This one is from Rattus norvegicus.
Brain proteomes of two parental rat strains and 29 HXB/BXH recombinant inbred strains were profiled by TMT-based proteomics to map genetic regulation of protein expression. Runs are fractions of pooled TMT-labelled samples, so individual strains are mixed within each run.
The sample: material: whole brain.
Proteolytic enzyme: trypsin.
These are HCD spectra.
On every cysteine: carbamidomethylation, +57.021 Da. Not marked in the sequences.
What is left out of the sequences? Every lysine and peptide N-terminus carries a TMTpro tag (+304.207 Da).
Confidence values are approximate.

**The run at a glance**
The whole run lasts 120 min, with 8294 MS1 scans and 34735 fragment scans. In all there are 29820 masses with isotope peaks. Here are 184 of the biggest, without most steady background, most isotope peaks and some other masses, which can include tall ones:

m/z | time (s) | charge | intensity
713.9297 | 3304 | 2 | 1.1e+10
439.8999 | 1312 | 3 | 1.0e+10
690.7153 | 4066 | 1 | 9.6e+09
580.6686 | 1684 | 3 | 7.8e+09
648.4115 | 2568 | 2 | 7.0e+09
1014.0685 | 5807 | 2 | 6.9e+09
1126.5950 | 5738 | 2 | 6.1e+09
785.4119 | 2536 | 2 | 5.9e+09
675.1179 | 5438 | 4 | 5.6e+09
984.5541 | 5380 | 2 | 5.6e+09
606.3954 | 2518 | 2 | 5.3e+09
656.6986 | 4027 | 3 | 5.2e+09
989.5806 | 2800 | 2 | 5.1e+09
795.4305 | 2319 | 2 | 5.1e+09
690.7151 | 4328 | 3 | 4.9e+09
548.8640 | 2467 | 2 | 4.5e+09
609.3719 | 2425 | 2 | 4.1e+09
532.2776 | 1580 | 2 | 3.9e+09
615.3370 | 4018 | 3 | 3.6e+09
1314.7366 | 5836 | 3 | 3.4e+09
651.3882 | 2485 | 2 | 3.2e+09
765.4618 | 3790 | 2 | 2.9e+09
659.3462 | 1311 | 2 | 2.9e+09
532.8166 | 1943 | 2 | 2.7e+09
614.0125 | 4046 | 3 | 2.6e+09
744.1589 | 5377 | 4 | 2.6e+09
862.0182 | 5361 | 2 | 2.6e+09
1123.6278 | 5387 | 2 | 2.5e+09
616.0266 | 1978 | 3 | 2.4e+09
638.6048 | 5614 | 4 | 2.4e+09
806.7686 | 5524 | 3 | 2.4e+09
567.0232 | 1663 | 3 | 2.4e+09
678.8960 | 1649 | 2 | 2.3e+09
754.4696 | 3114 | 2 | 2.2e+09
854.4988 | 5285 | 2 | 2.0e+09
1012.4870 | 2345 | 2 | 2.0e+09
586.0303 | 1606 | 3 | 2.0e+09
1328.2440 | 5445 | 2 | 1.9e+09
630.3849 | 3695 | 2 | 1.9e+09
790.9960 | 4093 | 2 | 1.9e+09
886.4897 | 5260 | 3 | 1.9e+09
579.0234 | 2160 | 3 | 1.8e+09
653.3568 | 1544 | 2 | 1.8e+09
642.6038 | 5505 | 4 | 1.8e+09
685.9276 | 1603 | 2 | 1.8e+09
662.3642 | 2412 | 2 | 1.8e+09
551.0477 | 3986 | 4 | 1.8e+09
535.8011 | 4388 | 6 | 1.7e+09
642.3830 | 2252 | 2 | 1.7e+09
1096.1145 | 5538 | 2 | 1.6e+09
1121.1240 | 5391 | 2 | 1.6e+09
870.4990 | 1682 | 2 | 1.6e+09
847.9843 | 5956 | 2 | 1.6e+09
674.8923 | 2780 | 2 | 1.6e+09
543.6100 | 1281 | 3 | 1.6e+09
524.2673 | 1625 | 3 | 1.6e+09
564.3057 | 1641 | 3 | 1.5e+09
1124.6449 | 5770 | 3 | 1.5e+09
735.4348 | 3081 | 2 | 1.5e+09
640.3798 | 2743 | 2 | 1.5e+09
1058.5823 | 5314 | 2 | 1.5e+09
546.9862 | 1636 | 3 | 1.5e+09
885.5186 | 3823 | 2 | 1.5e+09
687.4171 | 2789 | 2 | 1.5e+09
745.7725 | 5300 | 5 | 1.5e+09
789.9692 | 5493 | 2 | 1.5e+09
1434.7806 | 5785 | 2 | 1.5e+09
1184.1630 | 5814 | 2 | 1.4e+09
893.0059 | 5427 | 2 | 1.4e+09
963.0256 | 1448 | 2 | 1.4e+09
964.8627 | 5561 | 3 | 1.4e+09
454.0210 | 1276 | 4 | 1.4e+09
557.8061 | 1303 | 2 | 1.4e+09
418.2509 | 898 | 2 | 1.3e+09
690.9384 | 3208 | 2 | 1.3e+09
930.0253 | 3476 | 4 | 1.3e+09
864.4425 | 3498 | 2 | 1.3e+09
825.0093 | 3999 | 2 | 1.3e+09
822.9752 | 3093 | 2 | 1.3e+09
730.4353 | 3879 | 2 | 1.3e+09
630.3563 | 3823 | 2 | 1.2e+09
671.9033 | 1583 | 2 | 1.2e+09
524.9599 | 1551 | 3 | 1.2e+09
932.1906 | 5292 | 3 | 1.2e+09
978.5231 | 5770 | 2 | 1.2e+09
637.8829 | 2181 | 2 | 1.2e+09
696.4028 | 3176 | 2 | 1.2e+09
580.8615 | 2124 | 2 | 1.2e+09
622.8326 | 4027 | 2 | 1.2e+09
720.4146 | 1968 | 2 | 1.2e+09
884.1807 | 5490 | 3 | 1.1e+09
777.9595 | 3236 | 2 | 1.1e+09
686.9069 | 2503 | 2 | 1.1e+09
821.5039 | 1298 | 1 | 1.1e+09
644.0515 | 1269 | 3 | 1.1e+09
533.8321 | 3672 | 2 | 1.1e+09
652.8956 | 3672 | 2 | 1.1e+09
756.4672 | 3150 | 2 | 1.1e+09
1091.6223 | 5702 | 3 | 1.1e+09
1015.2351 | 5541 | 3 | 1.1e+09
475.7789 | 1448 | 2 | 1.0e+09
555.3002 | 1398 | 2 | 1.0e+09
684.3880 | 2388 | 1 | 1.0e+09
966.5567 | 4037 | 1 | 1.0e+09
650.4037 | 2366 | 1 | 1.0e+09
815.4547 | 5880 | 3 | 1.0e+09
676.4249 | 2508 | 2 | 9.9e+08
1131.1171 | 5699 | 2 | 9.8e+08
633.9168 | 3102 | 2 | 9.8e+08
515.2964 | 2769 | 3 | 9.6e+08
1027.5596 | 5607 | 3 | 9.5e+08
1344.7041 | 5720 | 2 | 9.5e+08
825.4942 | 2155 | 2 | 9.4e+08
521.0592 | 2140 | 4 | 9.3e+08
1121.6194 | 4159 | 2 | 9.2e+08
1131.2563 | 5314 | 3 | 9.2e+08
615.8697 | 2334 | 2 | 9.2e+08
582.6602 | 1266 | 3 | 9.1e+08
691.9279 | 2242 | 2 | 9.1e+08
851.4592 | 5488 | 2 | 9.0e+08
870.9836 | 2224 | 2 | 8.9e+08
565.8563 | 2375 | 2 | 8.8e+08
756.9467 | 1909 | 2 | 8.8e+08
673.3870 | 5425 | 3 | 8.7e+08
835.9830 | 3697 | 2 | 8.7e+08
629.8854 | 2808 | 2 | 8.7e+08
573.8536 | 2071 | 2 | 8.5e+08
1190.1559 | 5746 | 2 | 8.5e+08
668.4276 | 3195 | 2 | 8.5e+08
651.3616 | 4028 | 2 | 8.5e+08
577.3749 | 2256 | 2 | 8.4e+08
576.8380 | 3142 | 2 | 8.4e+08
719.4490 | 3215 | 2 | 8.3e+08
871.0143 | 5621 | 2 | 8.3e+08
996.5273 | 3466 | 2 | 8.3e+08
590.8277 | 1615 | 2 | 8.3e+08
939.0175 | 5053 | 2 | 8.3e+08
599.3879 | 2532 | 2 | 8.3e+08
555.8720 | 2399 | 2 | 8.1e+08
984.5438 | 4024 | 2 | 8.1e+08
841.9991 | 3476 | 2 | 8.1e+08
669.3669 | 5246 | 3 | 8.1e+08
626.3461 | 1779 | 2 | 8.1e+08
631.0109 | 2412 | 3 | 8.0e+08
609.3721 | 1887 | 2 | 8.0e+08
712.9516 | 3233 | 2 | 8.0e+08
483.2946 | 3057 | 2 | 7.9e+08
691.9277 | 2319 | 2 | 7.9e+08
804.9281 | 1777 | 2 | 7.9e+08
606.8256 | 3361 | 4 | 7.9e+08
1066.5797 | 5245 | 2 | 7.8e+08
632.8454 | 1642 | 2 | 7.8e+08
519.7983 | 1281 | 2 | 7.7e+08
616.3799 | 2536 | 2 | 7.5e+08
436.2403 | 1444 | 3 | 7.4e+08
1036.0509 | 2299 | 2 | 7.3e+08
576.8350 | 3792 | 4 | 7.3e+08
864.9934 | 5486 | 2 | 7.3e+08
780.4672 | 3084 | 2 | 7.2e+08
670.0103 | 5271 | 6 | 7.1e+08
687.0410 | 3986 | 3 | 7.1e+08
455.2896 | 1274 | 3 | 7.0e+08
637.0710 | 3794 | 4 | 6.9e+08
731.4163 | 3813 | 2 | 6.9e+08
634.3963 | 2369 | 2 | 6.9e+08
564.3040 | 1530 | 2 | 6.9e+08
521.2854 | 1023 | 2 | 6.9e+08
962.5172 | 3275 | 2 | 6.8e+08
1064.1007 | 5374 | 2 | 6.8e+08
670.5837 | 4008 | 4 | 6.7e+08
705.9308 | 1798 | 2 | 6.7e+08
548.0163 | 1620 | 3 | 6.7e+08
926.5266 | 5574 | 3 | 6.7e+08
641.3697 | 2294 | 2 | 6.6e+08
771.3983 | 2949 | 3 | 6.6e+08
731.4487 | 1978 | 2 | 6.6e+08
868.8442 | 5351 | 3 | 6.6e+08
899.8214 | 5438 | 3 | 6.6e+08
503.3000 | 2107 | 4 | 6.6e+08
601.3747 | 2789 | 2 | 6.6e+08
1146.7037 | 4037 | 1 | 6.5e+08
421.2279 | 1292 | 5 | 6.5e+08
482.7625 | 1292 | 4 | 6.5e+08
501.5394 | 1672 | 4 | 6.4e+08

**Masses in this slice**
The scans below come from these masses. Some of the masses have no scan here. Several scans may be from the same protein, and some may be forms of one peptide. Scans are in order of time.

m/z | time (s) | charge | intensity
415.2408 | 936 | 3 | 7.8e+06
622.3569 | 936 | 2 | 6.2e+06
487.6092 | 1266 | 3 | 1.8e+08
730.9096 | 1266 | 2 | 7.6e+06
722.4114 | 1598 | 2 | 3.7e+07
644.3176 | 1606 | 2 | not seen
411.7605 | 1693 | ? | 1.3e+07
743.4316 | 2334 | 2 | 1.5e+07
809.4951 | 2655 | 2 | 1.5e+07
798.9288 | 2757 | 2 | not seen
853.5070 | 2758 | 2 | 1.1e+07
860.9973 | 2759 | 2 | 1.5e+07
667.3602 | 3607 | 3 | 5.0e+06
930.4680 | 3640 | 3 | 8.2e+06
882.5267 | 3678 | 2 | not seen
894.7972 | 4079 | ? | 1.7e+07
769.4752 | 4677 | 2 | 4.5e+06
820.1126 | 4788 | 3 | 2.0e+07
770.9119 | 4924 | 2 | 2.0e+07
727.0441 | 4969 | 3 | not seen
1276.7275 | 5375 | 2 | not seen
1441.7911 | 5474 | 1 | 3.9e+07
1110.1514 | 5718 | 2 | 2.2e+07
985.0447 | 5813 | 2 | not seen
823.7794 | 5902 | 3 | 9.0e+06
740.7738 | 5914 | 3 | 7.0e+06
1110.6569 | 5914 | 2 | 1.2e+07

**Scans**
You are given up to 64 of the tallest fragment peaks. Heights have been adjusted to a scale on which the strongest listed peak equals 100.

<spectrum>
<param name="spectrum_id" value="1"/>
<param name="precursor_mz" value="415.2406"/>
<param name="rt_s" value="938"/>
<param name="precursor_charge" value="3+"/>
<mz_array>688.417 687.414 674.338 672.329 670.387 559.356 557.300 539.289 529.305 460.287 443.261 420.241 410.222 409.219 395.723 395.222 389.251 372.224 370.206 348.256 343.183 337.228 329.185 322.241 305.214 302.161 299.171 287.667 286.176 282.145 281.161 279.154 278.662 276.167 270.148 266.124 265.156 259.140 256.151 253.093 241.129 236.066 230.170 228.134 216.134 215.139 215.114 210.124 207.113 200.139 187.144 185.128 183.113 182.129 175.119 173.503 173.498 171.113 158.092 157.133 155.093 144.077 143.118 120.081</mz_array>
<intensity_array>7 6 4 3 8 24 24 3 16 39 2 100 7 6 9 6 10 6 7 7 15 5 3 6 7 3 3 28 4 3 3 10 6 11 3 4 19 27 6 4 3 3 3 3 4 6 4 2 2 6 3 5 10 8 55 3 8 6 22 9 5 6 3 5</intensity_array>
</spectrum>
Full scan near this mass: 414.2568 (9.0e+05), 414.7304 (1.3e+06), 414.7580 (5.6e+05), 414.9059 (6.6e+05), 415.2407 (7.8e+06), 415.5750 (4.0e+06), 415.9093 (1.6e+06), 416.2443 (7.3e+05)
Plausible peptides: {"DHQVALTR": 0.99}
Assigned peaks: 143.118 VA-CO internal, 157.133 AL-CO internal, 158.092 y1-NH3, 171.113 VA internal, 175.119 y1, 185.128 AL internal, 187.144 LT-CO internal, 200.139 QV-CO internal, 215.139 LT internal, 228.134 QV internal, 259.140 y2-NH3, 266.124 HQ internal, 270.148 b2-H2O++, 276.167 y2, 279.154 b2++, 286.176 ALT internal, 299.171 QVA internal, 305.214 whole tag, 343.183 b3++, 372.224 y3-NH3, 389.251 y3, 420.241 b1, 443.261 y4-NH3, 460.287 y4, 529.305 a2, 539.289 b2-H2O, 557.300 b2, 559.356 y5, 670.387 y6-NH3, 687.414 y6

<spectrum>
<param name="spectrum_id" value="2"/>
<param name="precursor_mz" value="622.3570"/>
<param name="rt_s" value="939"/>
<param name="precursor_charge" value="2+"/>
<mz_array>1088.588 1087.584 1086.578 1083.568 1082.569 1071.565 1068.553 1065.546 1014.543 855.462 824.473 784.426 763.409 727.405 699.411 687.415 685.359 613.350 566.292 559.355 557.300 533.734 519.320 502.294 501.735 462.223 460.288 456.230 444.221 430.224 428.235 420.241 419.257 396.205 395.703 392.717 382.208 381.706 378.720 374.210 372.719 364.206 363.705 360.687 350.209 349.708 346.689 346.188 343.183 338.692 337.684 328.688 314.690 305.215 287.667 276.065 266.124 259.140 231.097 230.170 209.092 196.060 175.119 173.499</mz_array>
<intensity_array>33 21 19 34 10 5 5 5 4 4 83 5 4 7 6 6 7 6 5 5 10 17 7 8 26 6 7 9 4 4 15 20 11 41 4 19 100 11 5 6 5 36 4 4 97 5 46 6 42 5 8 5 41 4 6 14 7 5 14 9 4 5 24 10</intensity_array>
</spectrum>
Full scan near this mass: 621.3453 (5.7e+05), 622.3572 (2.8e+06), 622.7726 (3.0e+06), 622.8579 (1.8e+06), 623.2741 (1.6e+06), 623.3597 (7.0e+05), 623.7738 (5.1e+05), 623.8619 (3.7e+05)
Same neutral mass as scan 1, in a different charge state and at about the same time. Recurring here: scan 1's b1, b2, y1, y4, y5 and y6.
Plausible peptides: {"DHQVALTR": 0.99}
Assigned peaks: 175.119 y1, 259.140 y2-NH3, 305.215 whole tag, 392.717 b4++, 420.241 b1, 428.235 b5++, 460.288 y4, 557.300 b2, 559.355 y5, 613.350 precursor-H2O++, 685.359 b3, 687.415 y6, 784.426 b4, 824.473 y7, 855.462 b5

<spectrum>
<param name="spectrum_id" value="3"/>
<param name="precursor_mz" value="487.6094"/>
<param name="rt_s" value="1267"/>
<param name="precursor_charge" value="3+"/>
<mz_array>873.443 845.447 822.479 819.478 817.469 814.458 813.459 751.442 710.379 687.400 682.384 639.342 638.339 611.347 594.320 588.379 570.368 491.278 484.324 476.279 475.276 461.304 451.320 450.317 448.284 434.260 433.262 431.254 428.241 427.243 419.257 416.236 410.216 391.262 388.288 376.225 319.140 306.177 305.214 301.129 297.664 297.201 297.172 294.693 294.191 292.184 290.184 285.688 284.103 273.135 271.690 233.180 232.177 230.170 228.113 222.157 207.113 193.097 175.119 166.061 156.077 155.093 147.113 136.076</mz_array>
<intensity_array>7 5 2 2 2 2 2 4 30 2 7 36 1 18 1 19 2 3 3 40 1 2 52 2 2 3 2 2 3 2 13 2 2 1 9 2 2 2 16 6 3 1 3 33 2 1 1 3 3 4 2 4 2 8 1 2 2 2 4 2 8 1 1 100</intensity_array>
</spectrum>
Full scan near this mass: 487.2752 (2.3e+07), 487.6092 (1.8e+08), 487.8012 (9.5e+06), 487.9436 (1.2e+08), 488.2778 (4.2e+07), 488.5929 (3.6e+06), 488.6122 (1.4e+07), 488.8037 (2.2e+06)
Plausible peptides: {"NGYAYHK": 0.99}
Assigned peaks: 136.076 imm(Y), 273.135 YH-CO internal, 294.693 y2++, 301.129 YH internal, 305.214 whole tag, 376.225 y3++, 391.262 a1, 419.257 b1, 448.284 a2, 451.320 y1, 476.279 b2, 570.368 y2-H2O, 588.379 y2, 611.347 a3, 639.342 b3, 682.384 a4, 710.379 b4, 751.442 y3, 822.479 y4, 845.447 a5, 873.443 b5

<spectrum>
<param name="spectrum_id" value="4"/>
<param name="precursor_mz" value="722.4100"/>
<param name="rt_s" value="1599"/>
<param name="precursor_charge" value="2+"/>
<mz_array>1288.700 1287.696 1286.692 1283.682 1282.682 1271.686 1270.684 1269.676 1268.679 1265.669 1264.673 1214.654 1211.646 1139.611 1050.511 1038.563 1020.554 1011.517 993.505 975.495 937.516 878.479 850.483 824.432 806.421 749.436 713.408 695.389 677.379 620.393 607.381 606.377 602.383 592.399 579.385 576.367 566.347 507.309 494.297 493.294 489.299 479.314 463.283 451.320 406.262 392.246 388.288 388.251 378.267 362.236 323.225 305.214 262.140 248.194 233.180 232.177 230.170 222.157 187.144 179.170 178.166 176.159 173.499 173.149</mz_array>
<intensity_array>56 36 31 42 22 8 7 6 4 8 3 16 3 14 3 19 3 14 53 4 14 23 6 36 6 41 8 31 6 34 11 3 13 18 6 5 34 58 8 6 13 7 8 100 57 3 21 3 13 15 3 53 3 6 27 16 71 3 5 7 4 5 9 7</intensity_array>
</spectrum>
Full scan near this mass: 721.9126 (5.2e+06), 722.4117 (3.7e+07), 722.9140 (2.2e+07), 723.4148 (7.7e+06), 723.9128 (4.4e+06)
Plausible peptides: {"TTIEEDK": 0.99}
Assigned peaks: 305.214 whole tag, 378.267 a1, 406.262 b1, 451.320 y1, 479.314 a2, 489.299 b2-H2O, 507.309 b2, 566.347 y2, 592.399 a3, 602.383 b3-H2O, 620.393 b3, 677.379 y3-H2O, 695.389 y3, 713.408 precursor-H2O++, 749.436 b4, 806.421 y4-H2O, 824.432 y4, 850.483 a5, 878.479 b5, 937.516 y5, 975.495 b6-H2O, 993.505 b6, 1020.554 y6-H2O, 1038.563 y6

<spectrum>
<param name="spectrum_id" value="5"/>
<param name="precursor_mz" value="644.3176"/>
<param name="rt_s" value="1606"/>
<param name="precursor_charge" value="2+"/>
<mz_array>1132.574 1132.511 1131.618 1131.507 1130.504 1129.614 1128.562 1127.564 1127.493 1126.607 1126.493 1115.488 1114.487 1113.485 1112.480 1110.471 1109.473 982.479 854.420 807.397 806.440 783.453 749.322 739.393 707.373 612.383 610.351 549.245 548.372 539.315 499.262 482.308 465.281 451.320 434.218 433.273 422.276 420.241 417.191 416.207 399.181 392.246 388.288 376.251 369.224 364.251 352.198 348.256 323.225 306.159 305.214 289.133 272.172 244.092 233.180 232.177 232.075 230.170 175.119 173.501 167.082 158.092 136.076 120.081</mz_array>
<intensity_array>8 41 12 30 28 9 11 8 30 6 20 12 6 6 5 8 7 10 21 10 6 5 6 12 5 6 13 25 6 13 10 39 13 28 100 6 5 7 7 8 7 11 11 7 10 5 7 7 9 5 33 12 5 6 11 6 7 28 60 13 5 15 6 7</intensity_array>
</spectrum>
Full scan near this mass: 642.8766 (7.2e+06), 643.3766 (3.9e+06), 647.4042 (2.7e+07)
Plausible peptides: {"SFAEDQMR": 0.99}
Assigned peaks: 120.081 imm(F), 158.092 y1-NH3, 175.119 y1, 289.133 y2-NH3, 305.214 whole tag, 306.159 y2, 364.251 a1, 392.246 b1, 416.207 y3-H2O, 417.191 y3-NH3, 434.218 y3, 539.315 b2, 549.245 y4, 610.351 b3, 739.393 b4, 749.322 y6, 854.420 b5, 982.479 b6

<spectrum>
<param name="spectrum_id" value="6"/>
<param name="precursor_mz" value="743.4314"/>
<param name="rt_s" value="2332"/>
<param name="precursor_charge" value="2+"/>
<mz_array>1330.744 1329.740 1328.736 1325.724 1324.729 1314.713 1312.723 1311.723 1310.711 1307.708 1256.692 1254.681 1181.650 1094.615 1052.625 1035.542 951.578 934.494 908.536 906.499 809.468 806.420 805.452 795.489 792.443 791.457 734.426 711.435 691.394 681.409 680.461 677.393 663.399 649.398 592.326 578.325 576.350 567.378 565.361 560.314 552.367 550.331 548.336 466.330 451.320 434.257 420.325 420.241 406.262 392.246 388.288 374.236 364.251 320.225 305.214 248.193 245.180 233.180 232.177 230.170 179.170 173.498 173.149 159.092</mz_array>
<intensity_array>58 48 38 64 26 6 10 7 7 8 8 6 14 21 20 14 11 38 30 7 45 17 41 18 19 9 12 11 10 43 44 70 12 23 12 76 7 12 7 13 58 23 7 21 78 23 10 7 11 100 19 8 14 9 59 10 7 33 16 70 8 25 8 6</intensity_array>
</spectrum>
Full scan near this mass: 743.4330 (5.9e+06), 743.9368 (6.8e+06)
Plausible peptides: {"SWVQETK": 0.99}
Assigned peaks: 159.092 imm(W), 305.214 whole tag, 364.251 a1, 392.246 b1, 451.320 y1, 550.331 a2, 552.367 y2, 560.314 b2-H2O, 578.325 b2, 649.398 a3, 663.399 y3-H2O, 677.393 b3, 681.409 y3, 734.426 precursor-H2O++, 791.457 y4-H2O, 792.443 y4-NH3, 805.452 b4, 809.468 y4, 906.499 a5, 908.536 y5, 934.494 b5, 1035.542 b6, 1094.615 y6

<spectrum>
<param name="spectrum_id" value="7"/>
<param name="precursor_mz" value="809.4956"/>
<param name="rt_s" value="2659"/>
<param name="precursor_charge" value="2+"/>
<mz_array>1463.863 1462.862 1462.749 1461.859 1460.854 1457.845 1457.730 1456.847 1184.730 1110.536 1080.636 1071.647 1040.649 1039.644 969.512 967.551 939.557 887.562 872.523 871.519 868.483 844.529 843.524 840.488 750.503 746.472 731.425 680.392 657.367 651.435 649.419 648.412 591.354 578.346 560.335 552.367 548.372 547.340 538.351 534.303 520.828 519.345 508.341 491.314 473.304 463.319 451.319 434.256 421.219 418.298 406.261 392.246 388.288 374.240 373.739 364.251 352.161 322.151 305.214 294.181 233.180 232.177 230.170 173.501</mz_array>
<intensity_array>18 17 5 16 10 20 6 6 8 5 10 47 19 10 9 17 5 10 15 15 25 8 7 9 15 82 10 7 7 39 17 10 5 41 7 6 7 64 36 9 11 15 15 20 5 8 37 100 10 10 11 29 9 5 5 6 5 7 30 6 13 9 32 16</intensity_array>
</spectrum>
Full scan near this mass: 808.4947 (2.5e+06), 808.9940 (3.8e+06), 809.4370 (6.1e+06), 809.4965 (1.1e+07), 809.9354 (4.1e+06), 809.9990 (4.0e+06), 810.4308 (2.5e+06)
Plausible peptides: {"EIPSHVLSK": 0.99}
Assigned peaks: 305.214 whole tag, 322.151 PSH internal, 406.261 a1, 421.219 PSHV internal, 434.256 b1, 451.319 y1, 519.345 a2, 534.303 PSHVL internal, 538.351 y2, 547.340 b2, 651.435 y3, 731.425 b4, 750.503 y4, 840.488 a5, 868.483 b5, 887.562 y5, 939.557 a6, 967.551 b6, 1071.647 y7, 1080.636 b7, 1184.730 y8

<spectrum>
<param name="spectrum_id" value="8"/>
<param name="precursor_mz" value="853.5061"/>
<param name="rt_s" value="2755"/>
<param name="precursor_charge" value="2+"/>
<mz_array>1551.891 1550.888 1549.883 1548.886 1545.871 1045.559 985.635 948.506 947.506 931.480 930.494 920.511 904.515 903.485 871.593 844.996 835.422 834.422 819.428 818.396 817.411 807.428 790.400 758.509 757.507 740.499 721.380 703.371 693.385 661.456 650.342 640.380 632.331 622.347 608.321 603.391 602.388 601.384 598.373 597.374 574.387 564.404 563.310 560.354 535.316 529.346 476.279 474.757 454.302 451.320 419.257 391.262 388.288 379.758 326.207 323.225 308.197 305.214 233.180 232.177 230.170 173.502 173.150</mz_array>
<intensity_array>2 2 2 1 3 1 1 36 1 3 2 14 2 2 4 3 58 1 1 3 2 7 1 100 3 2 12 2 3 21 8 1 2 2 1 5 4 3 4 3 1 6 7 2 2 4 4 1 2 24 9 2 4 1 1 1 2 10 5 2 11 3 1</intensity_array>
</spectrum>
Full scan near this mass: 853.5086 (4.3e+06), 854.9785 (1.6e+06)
Plausible peptides: {"NGSSANIPPLK": 0.99}
Assigned peaks: 305.214 whole tag, 308.197 IPP internal, 391.262 a1, 419.257 b1, 451.320 y1, 476.279 b2, 535.316 a3, 563.310 b3, 564.404 y2, 622.347 a4, 632.331 b4-H2O, 650.342 b4, 661.456 y3, 693.385 a5, 703.371 b5-H2O, 721.380 b5, 740.499 y4-H2O, 758.509 y4, 807.428 a6, 817.411 b6-H2O, 818.396 b6-NH3, 835.422 b6, 844.996 precursor-NH3++, 871.593 y5, 920.511 a7, 930.494 b7-H2O, 931.480 b7-NH3, 948.506 b7, 985.635 y6, 1045.559 b8

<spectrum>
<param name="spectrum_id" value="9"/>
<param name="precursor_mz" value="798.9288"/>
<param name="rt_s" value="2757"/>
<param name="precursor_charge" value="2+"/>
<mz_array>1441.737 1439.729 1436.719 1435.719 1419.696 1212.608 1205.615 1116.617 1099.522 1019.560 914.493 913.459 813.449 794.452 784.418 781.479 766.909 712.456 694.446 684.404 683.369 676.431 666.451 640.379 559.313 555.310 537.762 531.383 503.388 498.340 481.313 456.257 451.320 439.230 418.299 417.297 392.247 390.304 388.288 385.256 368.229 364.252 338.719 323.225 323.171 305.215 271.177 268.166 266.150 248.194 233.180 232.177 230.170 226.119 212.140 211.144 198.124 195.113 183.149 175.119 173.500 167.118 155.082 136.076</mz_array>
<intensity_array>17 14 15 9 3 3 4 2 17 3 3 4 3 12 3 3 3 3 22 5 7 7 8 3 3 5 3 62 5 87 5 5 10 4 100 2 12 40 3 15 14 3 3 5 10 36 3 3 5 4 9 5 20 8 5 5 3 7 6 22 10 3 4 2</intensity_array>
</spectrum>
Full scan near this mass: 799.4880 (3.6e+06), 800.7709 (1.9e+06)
Plausible peptides: {"SYQTEADLPIR": 0.99}
Assigned peaks: 136.076 imm(Y), 175.119 y1, 271.177 y2-NH3, 305.215 whole tag, 364.252 a1, 368.229 y3-NH3, 385.256 y3, 392.247 b1, 481.313 y4-NH3, 498.340 y4, 555.310 b2, 683.369 b3, 684.404 y6, 784.418 b4, 813.449 y7, 913.459 b5, 914.493 y8, 1099.522 b7, 1205.615 y10, 1212.608 b8

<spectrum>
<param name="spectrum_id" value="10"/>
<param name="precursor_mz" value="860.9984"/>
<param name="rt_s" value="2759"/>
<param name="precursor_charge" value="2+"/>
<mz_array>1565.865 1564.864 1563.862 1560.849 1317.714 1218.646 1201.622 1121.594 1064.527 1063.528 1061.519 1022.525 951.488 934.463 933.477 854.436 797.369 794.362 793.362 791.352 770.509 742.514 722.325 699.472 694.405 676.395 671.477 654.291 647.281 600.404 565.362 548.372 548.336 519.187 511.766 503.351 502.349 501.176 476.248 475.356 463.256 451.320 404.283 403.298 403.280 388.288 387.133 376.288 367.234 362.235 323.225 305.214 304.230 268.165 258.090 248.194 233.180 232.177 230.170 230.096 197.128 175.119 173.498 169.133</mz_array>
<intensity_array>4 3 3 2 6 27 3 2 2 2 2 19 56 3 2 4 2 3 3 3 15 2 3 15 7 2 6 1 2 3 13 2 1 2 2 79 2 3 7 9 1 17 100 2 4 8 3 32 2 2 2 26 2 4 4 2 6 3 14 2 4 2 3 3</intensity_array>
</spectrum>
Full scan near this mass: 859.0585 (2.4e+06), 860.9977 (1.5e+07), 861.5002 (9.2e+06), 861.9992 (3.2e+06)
Plausible peptides: {"VVPVAPCENK": 0.99}
Assigned peaks: 169.133 VP-CO internal, 197.128 VP internal, 230.096 PC-CO internal, 258.090 PC internal, 268.165 PVA internal, 305.214 whole tag, 367.234 VPVA internal, 376.288 a1, 387.133 PCE internal, 404.283 b1, 451.320 y1, 475.356 a2, 476.248 y5++, 501.176 PCEN internal, 503.351 b2, 511.766 y6++, 548.336 y2-NH3, 565.362 y2, 600.404 b3, 654.291 PVAPCE internal, 671.477 a4, 676.395 y3-H2O, 694.405 y3, 699.472 b4, 742.514 a5, 770.509 b5, 854.436 y4, 933.477 y5-H2O, 934.463 y5-NH3, 951.488 y5, 1022.525 y6, 1121.594 y7, 1201.622 y8-NH3, 1218.646 y8, 1317.714 y9

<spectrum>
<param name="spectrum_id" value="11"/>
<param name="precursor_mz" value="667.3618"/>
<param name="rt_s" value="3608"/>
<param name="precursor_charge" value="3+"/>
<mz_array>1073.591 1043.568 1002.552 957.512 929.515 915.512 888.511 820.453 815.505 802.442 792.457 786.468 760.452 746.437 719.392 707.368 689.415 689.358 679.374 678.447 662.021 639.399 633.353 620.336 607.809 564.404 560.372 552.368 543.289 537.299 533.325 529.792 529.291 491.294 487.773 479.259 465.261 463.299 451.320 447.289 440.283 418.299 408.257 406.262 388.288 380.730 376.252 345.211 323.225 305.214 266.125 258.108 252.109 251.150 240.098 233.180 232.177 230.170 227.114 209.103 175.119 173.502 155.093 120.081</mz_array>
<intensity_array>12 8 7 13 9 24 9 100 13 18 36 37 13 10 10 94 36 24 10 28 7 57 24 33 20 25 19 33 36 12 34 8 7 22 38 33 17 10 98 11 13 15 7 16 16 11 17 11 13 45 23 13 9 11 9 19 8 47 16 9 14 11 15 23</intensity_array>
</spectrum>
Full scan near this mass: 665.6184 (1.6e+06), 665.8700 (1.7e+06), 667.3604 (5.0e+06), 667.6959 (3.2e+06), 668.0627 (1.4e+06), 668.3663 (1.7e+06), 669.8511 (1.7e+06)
Plausible peptides: {"WESLHQEFSTK": 0.99}
Assigned peaks: 120.081 imm(F), 240.098 QE-H2O internal, 251.150 LH internal, 258.108 QE internal, 266.125 HQ internal, 305.214 whole tag, 451.320 y1, 463.299 a1, 479.259 b5++, 491.294 b1, 543.289 b6++, 552.368 y2, 607.809 b7++, 620.336 b2, 639.399 y3, 679.374 a3, 689.358 b3-H2O, 707.368 b3, 786.468 y4, 792.457 a4, 802.442 b4-H2O, 820.453 b4, 915.512 y5, 929.515 a5, 957.512 b5, 1043.568 y6

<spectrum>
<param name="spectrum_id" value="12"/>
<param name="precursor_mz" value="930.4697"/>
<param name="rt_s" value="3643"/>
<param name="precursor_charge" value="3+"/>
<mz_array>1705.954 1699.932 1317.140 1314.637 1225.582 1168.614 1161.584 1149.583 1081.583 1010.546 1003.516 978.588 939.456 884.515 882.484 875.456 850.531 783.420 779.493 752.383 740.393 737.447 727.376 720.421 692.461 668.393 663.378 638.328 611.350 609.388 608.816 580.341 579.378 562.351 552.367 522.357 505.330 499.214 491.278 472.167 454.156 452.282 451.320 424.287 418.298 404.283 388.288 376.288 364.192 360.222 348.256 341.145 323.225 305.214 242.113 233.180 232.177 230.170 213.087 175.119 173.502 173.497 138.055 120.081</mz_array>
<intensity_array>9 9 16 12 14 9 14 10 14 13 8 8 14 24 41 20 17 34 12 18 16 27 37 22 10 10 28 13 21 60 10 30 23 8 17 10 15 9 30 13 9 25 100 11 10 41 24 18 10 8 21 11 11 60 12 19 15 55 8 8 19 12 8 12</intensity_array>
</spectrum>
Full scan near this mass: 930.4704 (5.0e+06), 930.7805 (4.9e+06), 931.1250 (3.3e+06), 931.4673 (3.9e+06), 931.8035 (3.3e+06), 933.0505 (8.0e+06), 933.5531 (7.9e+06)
Plausible peptides: {"VLNDRDEEVELCSSVECK": 0.90}
Assigned peaks: 305.214 whole tag, 376.288 a1, 404.283 b1, 451.320 y1, 611.350 y2, 638.328 b8++, 740.393 y3, 752.383 b10++
Likely co-fragmented peptide: VTYDVQASLQK [z=2] - 505.330 b2, 579.378 y2, 668.393 b3, 692.461 y3, 779.493 y4, 783.420 b4, 850.531 y5, 882.484 b5, 978.588 y6, 1010.546 b6, 1081.583 b7, 1168.614 b8

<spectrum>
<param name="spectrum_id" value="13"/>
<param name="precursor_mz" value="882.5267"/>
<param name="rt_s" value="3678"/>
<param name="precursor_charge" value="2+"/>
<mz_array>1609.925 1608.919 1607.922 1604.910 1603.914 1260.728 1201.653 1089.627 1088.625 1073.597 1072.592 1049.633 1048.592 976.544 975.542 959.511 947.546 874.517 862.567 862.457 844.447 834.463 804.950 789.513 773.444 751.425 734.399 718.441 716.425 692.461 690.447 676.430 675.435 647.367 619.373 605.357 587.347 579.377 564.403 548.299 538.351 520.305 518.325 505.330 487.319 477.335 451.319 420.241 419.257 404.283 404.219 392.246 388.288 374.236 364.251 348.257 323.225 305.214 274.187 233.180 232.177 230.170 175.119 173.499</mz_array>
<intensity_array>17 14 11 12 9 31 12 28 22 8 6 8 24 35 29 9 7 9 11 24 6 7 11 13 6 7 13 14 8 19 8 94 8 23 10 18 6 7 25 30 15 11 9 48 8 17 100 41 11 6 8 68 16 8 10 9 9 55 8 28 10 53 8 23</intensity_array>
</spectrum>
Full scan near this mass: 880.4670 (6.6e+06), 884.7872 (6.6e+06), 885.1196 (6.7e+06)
Plausible peptides: {"DQVSQLLPQK": 0.99}
Assigned peaks: 305.214 whole tag, 392.246 a1, 420.241 b1, 451.319 y1, 520.305 a2, 548.299 b2, 579.377 y2, 619.373 a3, 647.367 b3, 676.430 y3, 734.399 b4, 789.513 y4, 834.463 a5, 844.447 b5-H2O, 862.457 b5, 947.546 a6, 975.542 b6, 976.544 b6 M+1, 1088.625 b7, 1089.627 b7 M+1

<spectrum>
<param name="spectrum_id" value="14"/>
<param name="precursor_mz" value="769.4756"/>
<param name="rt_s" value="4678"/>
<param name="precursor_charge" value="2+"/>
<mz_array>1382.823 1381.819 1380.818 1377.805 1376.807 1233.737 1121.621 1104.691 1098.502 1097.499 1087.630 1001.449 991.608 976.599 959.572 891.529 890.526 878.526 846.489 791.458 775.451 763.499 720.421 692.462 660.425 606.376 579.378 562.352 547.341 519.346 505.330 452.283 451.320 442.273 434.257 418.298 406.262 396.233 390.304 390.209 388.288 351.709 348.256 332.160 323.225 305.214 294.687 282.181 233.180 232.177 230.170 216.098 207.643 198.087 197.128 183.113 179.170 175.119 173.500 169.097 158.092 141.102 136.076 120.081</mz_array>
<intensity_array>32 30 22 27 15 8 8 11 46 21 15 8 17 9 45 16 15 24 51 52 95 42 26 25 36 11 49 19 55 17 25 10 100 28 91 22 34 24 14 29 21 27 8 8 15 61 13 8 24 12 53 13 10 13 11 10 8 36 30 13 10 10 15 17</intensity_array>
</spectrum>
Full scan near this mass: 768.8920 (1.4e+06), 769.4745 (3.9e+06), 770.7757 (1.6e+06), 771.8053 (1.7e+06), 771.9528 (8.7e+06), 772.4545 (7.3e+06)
Plausible peptides: {"EILDALQK": 0.99}
Assigned peaks: 305.214 whole tag, 406.262 a1, 434.257 b1, 451.320 y1, 519.346 a2, 547.341 b2, 562.352 y2-NH3, 579.378 y2, 660.425 b3, 692.462 y3, 763.499 y4, 775.451 b4, 846.489 b5, 878.526 y5, 959.572 b6, 991.608 y6, 1087.630 b7, 1104.691 y7

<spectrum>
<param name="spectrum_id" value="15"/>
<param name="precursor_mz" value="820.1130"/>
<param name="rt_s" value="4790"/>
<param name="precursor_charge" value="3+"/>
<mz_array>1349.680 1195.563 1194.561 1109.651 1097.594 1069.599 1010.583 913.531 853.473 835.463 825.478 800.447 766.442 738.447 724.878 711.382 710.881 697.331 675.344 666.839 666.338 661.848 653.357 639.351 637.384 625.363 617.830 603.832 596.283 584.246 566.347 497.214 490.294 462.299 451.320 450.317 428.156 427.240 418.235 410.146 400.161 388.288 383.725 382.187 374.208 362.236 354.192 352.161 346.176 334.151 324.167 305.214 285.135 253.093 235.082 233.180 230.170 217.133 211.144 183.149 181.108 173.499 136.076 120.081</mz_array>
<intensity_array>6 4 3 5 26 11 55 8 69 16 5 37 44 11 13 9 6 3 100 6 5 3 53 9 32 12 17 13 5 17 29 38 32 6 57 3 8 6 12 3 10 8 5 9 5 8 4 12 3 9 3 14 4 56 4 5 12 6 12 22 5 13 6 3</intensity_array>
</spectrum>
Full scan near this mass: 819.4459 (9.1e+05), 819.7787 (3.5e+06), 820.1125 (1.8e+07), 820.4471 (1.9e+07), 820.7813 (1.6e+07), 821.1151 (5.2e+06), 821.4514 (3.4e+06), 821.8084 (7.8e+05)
Plausible peptides: {"GQYISPFHDVPIYADK": 0.99}
Assigned peaks: 120.081 imm(F), 136.076 imm(Y), 183.149 PI-CO internal, 211.144 PI internal, 253.093 HD internal, 285.135 FH internal, 305.214 whole tag, 352.161 HDV internal, 362.236 b1, 374.208 PIY internal, 382.187 PFH internal, 400.161 FHD internal, 451.320 y1, 462.299 a2, 490.294 b2, 497.214 PFHD internal, 566.347 y2, 596.283 PFHDV internal, 603.832 y8-H2O++, 617.830 b8++, 625.363 a3, 637.384 y3, 653.357 b3, 666.338 b9-H2O++, 666.839 b9-H2O++ M+1, 675.344 b9++, 724.878 b10++, 738.447 a4, 766.442 b4, 800.447 y4, 825.478 a5, 835.463 b5-H2O, 853.473 b5, 913.531 y5, 1010.583 y6, 1069.599 a7, 1097.594 b7, 1109.651 y7, 1349.680 b9

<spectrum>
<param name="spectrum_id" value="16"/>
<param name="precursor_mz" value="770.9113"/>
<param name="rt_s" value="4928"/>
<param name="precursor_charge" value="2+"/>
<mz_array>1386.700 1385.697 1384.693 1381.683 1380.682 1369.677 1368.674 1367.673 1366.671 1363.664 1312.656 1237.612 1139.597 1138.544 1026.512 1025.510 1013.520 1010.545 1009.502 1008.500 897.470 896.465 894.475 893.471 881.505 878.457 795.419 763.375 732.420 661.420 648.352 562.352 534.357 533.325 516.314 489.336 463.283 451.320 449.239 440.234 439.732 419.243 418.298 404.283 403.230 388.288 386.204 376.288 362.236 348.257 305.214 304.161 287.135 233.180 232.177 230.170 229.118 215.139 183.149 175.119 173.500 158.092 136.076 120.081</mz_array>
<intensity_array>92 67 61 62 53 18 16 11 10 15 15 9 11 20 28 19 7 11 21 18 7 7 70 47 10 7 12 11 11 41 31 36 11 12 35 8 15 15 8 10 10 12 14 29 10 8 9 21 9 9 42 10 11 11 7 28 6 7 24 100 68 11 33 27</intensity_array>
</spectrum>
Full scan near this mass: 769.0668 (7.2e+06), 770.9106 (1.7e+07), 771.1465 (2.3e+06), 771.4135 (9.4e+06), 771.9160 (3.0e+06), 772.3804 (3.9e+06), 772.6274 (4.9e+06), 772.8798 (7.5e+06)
Plausible peptides: {"VEDFTELVER": 0.99}
Assigned peaks: 120.081 imm(F), 158.092 y1-NH3, 175.119 y1, 287.135 y2-NH3, 304.161 y2, 305.214 whole tag, 376.288 a1, 386.204 y3-NH3, 403.230 y3, 404.283 b1, 516.314 y4, 533.325 b2, 648.352 b3, 795.419 b4, 878.457 b5-H2O, 893.471 y7, 896.465 b5, 897.470 b5 M+1, 1008.500 y8, 1009.502 y8 M+1, 1025.510 b6

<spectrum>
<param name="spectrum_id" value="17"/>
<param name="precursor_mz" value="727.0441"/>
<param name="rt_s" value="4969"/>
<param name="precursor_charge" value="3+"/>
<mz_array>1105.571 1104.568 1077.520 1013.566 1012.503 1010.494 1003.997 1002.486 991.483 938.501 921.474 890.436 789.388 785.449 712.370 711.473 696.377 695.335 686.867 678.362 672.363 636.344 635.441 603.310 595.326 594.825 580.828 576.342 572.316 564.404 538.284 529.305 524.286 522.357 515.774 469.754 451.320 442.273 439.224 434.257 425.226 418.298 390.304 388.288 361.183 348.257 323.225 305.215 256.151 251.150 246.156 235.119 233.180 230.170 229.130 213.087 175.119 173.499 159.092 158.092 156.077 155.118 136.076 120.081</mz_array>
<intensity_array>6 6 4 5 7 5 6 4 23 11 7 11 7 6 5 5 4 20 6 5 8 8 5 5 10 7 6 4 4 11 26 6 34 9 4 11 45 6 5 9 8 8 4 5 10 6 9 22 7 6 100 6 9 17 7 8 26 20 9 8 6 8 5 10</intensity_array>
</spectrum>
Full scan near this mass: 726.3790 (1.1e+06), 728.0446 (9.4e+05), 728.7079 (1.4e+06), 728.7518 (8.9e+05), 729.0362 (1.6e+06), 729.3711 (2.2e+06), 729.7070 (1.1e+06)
Plausible peptides: {"RDTFNHLTTWLEDAR": 0.99}
Assigned peaks: 120.081 imm(F), 158.092 y1-NH3, 159.092 imm(W), 175.119 y1, 229.130 y2-NH3, 246.156 y2, 251.150 HL internal, 305.215 whole tag, 361.183 y3, 469.754 b5++, 538.284 b6++, 576.342 b2, 594.825 b7++, 595.326 b7++ M+1, 603.310 y5, 636.344 b8-H2O++, 686.867 b9-H2O++, 789.388 y6, 890.436 y7, 921.474 b5-NH3, 938.501 b5, 991.483 y8, 1104.568 y9, 1105.571 y9 M+1

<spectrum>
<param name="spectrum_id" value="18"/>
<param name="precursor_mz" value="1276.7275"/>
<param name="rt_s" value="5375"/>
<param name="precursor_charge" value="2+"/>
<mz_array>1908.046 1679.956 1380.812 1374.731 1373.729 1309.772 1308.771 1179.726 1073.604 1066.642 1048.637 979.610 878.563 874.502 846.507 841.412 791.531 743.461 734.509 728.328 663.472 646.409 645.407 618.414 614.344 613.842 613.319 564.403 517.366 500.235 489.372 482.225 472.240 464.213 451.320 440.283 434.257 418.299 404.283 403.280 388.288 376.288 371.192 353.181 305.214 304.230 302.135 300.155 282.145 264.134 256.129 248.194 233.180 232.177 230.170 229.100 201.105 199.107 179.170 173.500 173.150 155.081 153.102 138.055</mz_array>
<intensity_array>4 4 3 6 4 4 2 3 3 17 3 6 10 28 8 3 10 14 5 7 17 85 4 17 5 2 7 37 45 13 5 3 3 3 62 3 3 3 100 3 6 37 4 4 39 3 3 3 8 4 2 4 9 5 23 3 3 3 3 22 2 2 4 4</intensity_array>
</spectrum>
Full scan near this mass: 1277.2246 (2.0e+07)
Plausible peptides: {"VLEPMPTTAEISTSGAVLK": 0.99}
Assigned peaks: 199.107 PT internal, 201.105 PM-CO internal, 229.100 PM internal, 282.145 PTT-H2O internal, 300.155 PTT internal, 302.135 TAE internal, 305.214 whole tag, 371.192 PTTA internal, 376.288 a1, 404.283 b1, 451.320 y1, 489.372 a2, 500.235 PTTAE internal, 517.366 b2, 564.403 y2, 613.319 PTTAEI internal, 618.414 a3, 646.409 b3, 663.472 y3, 734.509 y4, 743.461 b4, 791.531 y5, 846.507 a5, 874.502 b5, 878.563 y6, 979.610 y7, 1048.637 y8-H2O, 1066.642 y8, 1179.726 y9, 1308.771 y10, 1309.772 y10 M+1, 1373.729 b10, 1374.731 b10 M+1

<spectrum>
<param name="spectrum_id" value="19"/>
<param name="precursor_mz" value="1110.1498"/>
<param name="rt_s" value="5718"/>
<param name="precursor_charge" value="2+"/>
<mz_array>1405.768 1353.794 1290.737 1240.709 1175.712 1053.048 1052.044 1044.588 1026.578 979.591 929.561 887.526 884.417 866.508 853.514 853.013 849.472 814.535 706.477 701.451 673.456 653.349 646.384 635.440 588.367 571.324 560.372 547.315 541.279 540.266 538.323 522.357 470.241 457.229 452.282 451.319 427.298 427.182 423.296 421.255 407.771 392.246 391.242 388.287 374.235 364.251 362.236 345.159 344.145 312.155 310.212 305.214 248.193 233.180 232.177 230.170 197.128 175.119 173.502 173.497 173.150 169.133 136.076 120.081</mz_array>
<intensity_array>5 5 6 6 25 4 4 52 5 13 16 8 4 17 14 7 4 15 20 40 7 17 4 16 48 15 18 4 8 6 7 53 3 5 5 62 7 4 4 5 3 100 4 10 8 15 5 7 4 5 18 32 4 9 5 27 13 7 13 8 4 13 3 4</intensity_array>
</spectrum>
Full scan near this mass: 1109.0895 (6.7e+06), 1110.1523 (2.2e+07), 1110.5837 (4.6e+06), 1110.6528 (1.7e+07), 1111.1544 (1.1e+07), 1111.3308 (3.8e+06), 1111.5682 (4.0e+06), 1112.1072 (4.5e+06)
Plausible peptides: {"SPVLLDDPVLCAIAK": 0.99}
Assigned peaks: 169.133 PV-CO internal, 197.128 PV internal, 305.214 whole tag, 310.212 PVL internal, 312.155 DPV internal, 344.145 LDD internal, 345.159 LCA internal, 364.251 a1, 392.246 b1, 423.296 PVLL internal, 427.182 DDPV internal, 451.319 y1, 457.229 LLDD internal, 470.241 PVLC internal, 522.357 y2, 538.323 PVLLD internal, 541.279 PVLCA internal, 560.372 a3, 588.367 b3, 635.440 y3, 653.349 PVLLDD internal, 673.456 a4, 701.451 b4, 706.477 y4, 814.535 b5, 866.508 y5, 929.561 b6, 979.591 y6, 1026.578 b7-H2O, 1044.588 b7, 1175.712 y8, 1240.709 b9, 1290.737 y9, 1353.794 b10, 1405.768 y10

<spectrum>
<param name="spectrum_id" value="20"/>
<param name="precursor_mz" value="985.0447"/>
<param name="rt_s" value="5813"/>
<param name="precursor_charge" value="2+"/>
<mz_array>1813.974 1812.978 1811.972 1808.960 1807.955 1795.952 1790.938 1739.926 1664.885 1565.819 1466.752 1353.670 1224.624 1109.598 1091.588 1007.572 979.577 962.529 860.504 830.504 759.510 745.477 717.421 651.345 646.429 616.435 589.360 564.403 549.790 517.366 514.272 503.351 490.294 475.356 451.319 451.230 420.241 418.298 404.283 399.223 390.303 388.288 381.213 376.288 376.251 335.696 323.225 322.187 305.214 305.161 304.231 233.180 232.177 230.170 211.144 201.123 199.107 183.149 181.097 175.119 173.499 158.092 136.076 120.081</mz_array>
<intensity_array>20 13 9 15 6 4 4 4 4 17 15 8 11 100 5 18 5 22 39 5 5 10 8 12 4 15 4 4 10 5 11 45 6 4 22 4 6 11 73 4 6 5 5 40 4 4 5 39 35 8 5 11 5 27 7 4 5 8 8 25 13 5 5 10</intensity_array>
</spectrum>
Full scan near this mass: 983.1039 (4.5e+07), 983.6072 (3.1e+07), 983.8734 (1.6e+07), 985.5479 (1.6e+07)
Plausible peptides: {"VVLEDFPTISLEFR": 0.90}
Assigned peaks: 120.081 imm(F), 158.092 y1-NH3, 175.119 y1, 181.097 PT-H2O internal, 199.107 PT internal, 201.123 IS internal, 305.161 y2-NH3, 305.214 whole tag, 322.187 y2, 376.288 a1, 399.223 PTIS internal, 404.283 b1, 451.230 y3, 475.356 a2, 503.351 b2, 616.435 b3, 651.345 y5, 745.477 b4, 860.504 b5, 962.529 y8, 979.577 a6, 1007.572 b6, 1091.588 y9-H2O, 1109.598 y9, 1224.624 y10, 1353.670 y11, 1466.752 y12, 1565.819 y13

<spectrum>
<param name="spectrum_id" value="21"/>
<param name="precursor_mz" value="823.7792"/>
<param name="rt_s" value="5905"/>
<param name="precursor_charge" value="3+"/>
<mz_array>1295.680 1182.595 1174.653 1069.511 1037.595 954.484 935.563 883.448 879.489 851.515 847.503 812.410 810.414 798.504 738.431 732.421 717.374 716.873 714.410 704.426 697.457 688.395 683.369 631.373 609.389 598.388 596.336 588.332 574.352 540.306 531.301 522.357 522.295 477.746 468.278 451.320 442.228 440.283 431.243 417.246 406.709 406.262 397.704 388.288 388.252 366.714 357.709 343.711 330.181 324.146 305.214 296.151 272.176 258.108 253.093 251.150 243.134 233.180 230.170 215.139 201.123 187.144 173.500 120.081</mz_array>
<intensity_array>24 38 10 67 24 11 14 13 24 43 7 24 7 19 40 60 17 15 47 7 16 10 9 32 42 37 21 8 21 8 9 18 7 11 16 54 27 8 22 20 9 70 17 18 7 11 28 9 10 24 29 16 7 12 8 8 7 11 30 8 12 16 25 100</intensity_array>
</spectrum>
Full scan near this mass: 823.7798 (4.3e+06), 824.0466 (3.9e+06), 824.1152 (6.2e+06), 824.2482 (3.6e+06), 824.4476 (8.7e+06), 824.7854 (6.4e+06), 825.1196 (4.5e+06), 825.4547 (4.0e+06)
Plausible peptides: {"YQSEAADLIHWLESAK": 0.99}
Assigned peaks: 258.108 AAD internal, 305.214 whole tag, 440.283 a1, 451.320 y1, 468.278 b1, 522.357 y2, 596.336 b2, 609.389 y3, 683.369 b3, 716.873 b10++, 717.374 b10++ M+1, 738.431 y4, 812.410 b4, 851.515 y5, 883.448 b5, 954.484 b6, 1037.595 y6, 1069.511 b7, 1174.653 y7, 1182.595 b8, 1295.680 b9

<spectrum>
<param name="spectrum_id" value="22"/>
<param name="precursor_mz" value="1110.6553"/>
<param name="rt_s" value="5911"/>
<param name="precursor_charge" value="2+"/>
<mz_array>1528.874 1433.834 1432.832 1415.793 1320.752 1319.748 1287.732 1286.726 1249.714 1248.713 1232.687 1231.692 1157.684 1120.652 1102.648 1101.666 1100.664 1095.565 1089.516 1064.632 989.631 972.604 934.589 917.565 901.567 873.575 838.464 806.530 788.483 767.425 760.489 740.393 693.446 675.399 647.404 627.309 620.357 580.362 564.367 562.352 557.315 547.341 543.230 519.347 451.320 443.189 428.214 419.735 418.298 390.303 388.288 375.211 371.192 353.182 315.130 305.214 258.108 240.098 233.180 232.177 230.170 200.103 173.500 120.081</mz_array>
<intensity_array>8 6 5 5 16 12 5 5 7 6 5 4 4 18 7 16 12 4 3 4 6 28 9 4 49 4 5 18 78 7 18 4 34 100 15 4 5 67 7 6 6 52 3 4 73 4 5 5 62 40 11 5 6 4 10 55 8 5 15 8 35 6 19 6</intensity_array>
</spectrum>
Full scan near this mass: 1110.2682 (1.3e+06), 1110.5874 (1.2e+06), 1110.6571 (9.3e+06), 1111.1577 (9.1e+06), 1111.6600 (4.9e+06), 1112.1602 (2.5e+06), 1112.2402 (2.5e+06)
Plausible peptides: {"IEQIIAQGEQLIEK": 0.99}
Assigned peaks: 200.103 AQ internal, 240.098 EQ-H2O internal, 258.108 EQ internal, 305.214 whole tag, 315.130 QGE internal, 353.182 EQI-H2O internal, 371.192 EQI internal, 390.303 a1, 418.298 b1, 428.214 GEQL internal, 443.189 QGEQ internal, 451.320 y1, 519.347 a2, 547.341 b2, 562.352 y2-H2O, 580.362 y2, 647.404 a3, 675.399 b3, 693.446 y3, 760.489 a4, 788.483 b4, 806.530 y4, 873.575 a5, 901.567 b5, 917.565 y5-NH3, 934.589 y5, 972.604 b6, 1100.664 b7, 1101.666 b7 M+1, 1102.648 y7-H2O, 1120.652 y7, 1157.684 b8, 1231.692 y8-NH3, 1232.687 y8-NH3 M+1, 1248.713 y8, 1249.714 y8 M+1, 1286.726 b9, 1287.732 b9 M+1, 1319.748 y9, 1320.752 y9 M+1, 1415.793 y10-NH3, 1432.832 y10, 1433.834 y10 M+1

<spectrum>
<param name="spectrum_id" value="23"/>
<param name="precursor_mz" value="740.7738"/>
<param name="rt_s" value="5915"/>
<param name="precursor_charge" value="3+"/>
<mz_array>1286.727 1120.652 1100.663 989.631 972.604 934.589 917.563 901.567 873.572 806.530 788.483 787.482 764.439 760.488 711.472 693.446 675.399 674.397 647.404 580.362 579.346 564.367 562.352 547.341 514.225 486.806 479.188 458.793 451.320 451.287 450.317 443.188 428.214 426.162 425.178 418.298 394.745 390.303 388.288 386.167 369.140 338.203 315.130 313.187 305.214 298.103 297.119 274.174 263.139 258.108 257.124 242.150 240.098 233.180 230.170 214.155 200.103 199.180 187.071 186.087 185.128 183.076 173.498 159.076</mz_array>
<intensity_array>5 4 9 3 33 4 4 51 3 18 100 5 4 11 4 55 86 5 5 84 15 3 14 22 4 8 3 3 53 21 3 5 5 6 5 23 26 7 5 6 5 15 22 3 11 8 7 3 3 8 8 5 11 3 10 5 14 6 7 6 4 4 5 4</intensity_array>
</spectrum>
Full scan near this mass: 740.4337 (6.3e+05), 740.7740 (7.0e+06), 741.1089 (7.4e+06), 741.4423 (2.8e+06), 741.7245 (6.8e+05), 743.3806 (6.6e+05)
The same neutral mass as scan 22, in a different charge state and at about the same time. The peaks in common include that scan's b7, b9, y1, y2, y3, y4, y5 and y7.
Plausible peptides: {"IEQIIAQGEQLIEK": 0.99}
Assigned peaks: 159.076 GE-CO internal, 185.128 IA internal, 186.087 QG internal, 187.071 GE internal, 200.103 AQ internal, 214.155 QI-CO internal, 240.098 EQ-H2O internal, 242.150 QI internal, 257.124 AQG internal, 258.108 EQ internal, 297.119 QGE-H2O internal, 305.214 whole tag, 313.187 IAQ internal, 315.130 QGE internal, 386.167 AQGE internal, 390.303 a1, 418.298 b1, 428.214 GEQL internal, 443.188 QGEQ internal, 451.320 y1, 458.793 y5-H2O++, 547.341 b2, 562.352 y2-H2O, 580.362 y2, 647.404 a3, 675.399 b3, 693.446 y3, 760.488 a4, 788.483 b4, 806.530 y4, 873.572 a5, 901.567 b5, 917.563 y5-NH3, 934.589 y5, 972.604 b6, 1100.663 b7, 1120.652 y7, 1286.727 b9

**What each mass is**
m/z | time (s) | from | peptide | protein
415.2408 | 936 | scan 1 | DHQVALTR | Syne1
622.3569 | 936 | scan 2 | DHQVALTR | Syne1
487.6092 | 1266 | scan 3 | NGYAYHK | Cntn1
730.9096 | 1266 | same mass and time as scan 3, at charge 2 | NGYAYHK | Cntn1
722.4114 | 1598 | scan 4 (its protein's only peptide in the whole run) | TTIEEDK | Setd3 (rests on one peptide)
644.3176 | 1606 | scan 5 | SFAEDQMR | Syne1
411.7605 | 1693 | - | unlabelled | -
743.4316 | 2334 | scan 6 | SWVQETK | Syne1
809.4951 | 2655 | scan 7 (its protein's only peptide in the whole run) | EIPSHVLSK | Eloc (rests on one peptide)
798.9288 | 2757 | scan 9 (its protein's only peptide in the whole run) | SYQTEADLPIR | Zfp638 (rests on one peptide)
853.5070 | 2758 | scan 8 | NGSSANIPPLK | Cluh
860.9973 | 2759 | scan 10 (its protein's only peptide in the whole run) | VVPVAPCENK | UPF0688 protein C1orf174 homolog (Q5M951) (rests on one peptide)
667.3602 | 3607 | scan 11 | WESLHQEFSTK | Syne1
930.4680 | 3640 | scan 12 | VLNDRDEEVELCSSVECK | Cluh
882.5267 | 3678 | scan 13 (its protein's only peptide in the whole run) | DQVSQLLPQK | Samhd1 (rests on one peptide)
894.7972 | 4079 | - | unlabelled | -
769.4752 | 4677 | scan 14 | EILDALQK | Syne1
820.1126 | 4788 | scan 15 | GQYISPFHDVPIYADK | Ppa1
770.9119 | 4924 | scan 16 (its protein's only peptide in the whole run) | VEDFTELVER | Gldc (rests on one peptide)
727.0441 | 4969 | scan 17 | RDTFNHLTTWLEDAR | a variant or close relative of Rab2b
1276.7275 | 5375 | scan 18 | VLEPMPTTAEISTSGAVLK | Cntn1
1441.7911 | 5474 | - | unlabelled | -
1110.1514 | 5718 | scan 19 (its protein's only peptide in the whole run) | SPVLLDDPVLCAIAK | Akr1c9 (rests on one peptide)
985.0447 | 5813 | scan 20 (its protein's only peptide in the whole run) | VVLEDFPTISLEFR | Fdft1 (rests on one peptide)
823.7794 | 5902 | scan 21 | YQSEAADLIHWLESAK | Syne1
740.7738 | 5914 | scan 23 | IEQIIAQGEQLIEK | Syne1
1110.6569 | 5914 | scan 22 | IEQIIAQGEQLIEK | Syne1

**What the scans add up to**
- Scans 1, 2, 5, 6, 11, 14, 21, 22 and 23: 7 peptides of Spectrin repeat containing nuclear envelope protein 1 (Syne1, A0ABK0LEP2). These scans cover residues 1786-1793, 2992-2999, 5325-5331, 6292-6299, 6302-6312, 6803-6818 and 8166-8179 of its 8820 residues.
- Scans 3 and 18: 2 peptides of Contactin-1 (Cntn1, Q63198). These scans cover residues 278-296 and 367-373 of its 1021 residues.
- Scans 8 and 12: 2 peptides of Clustered mitochondria protein homolog (Cluh, A0A0U1RRV5). These scans cover residues 573-590 and 1254-1264 of its 1349 residues.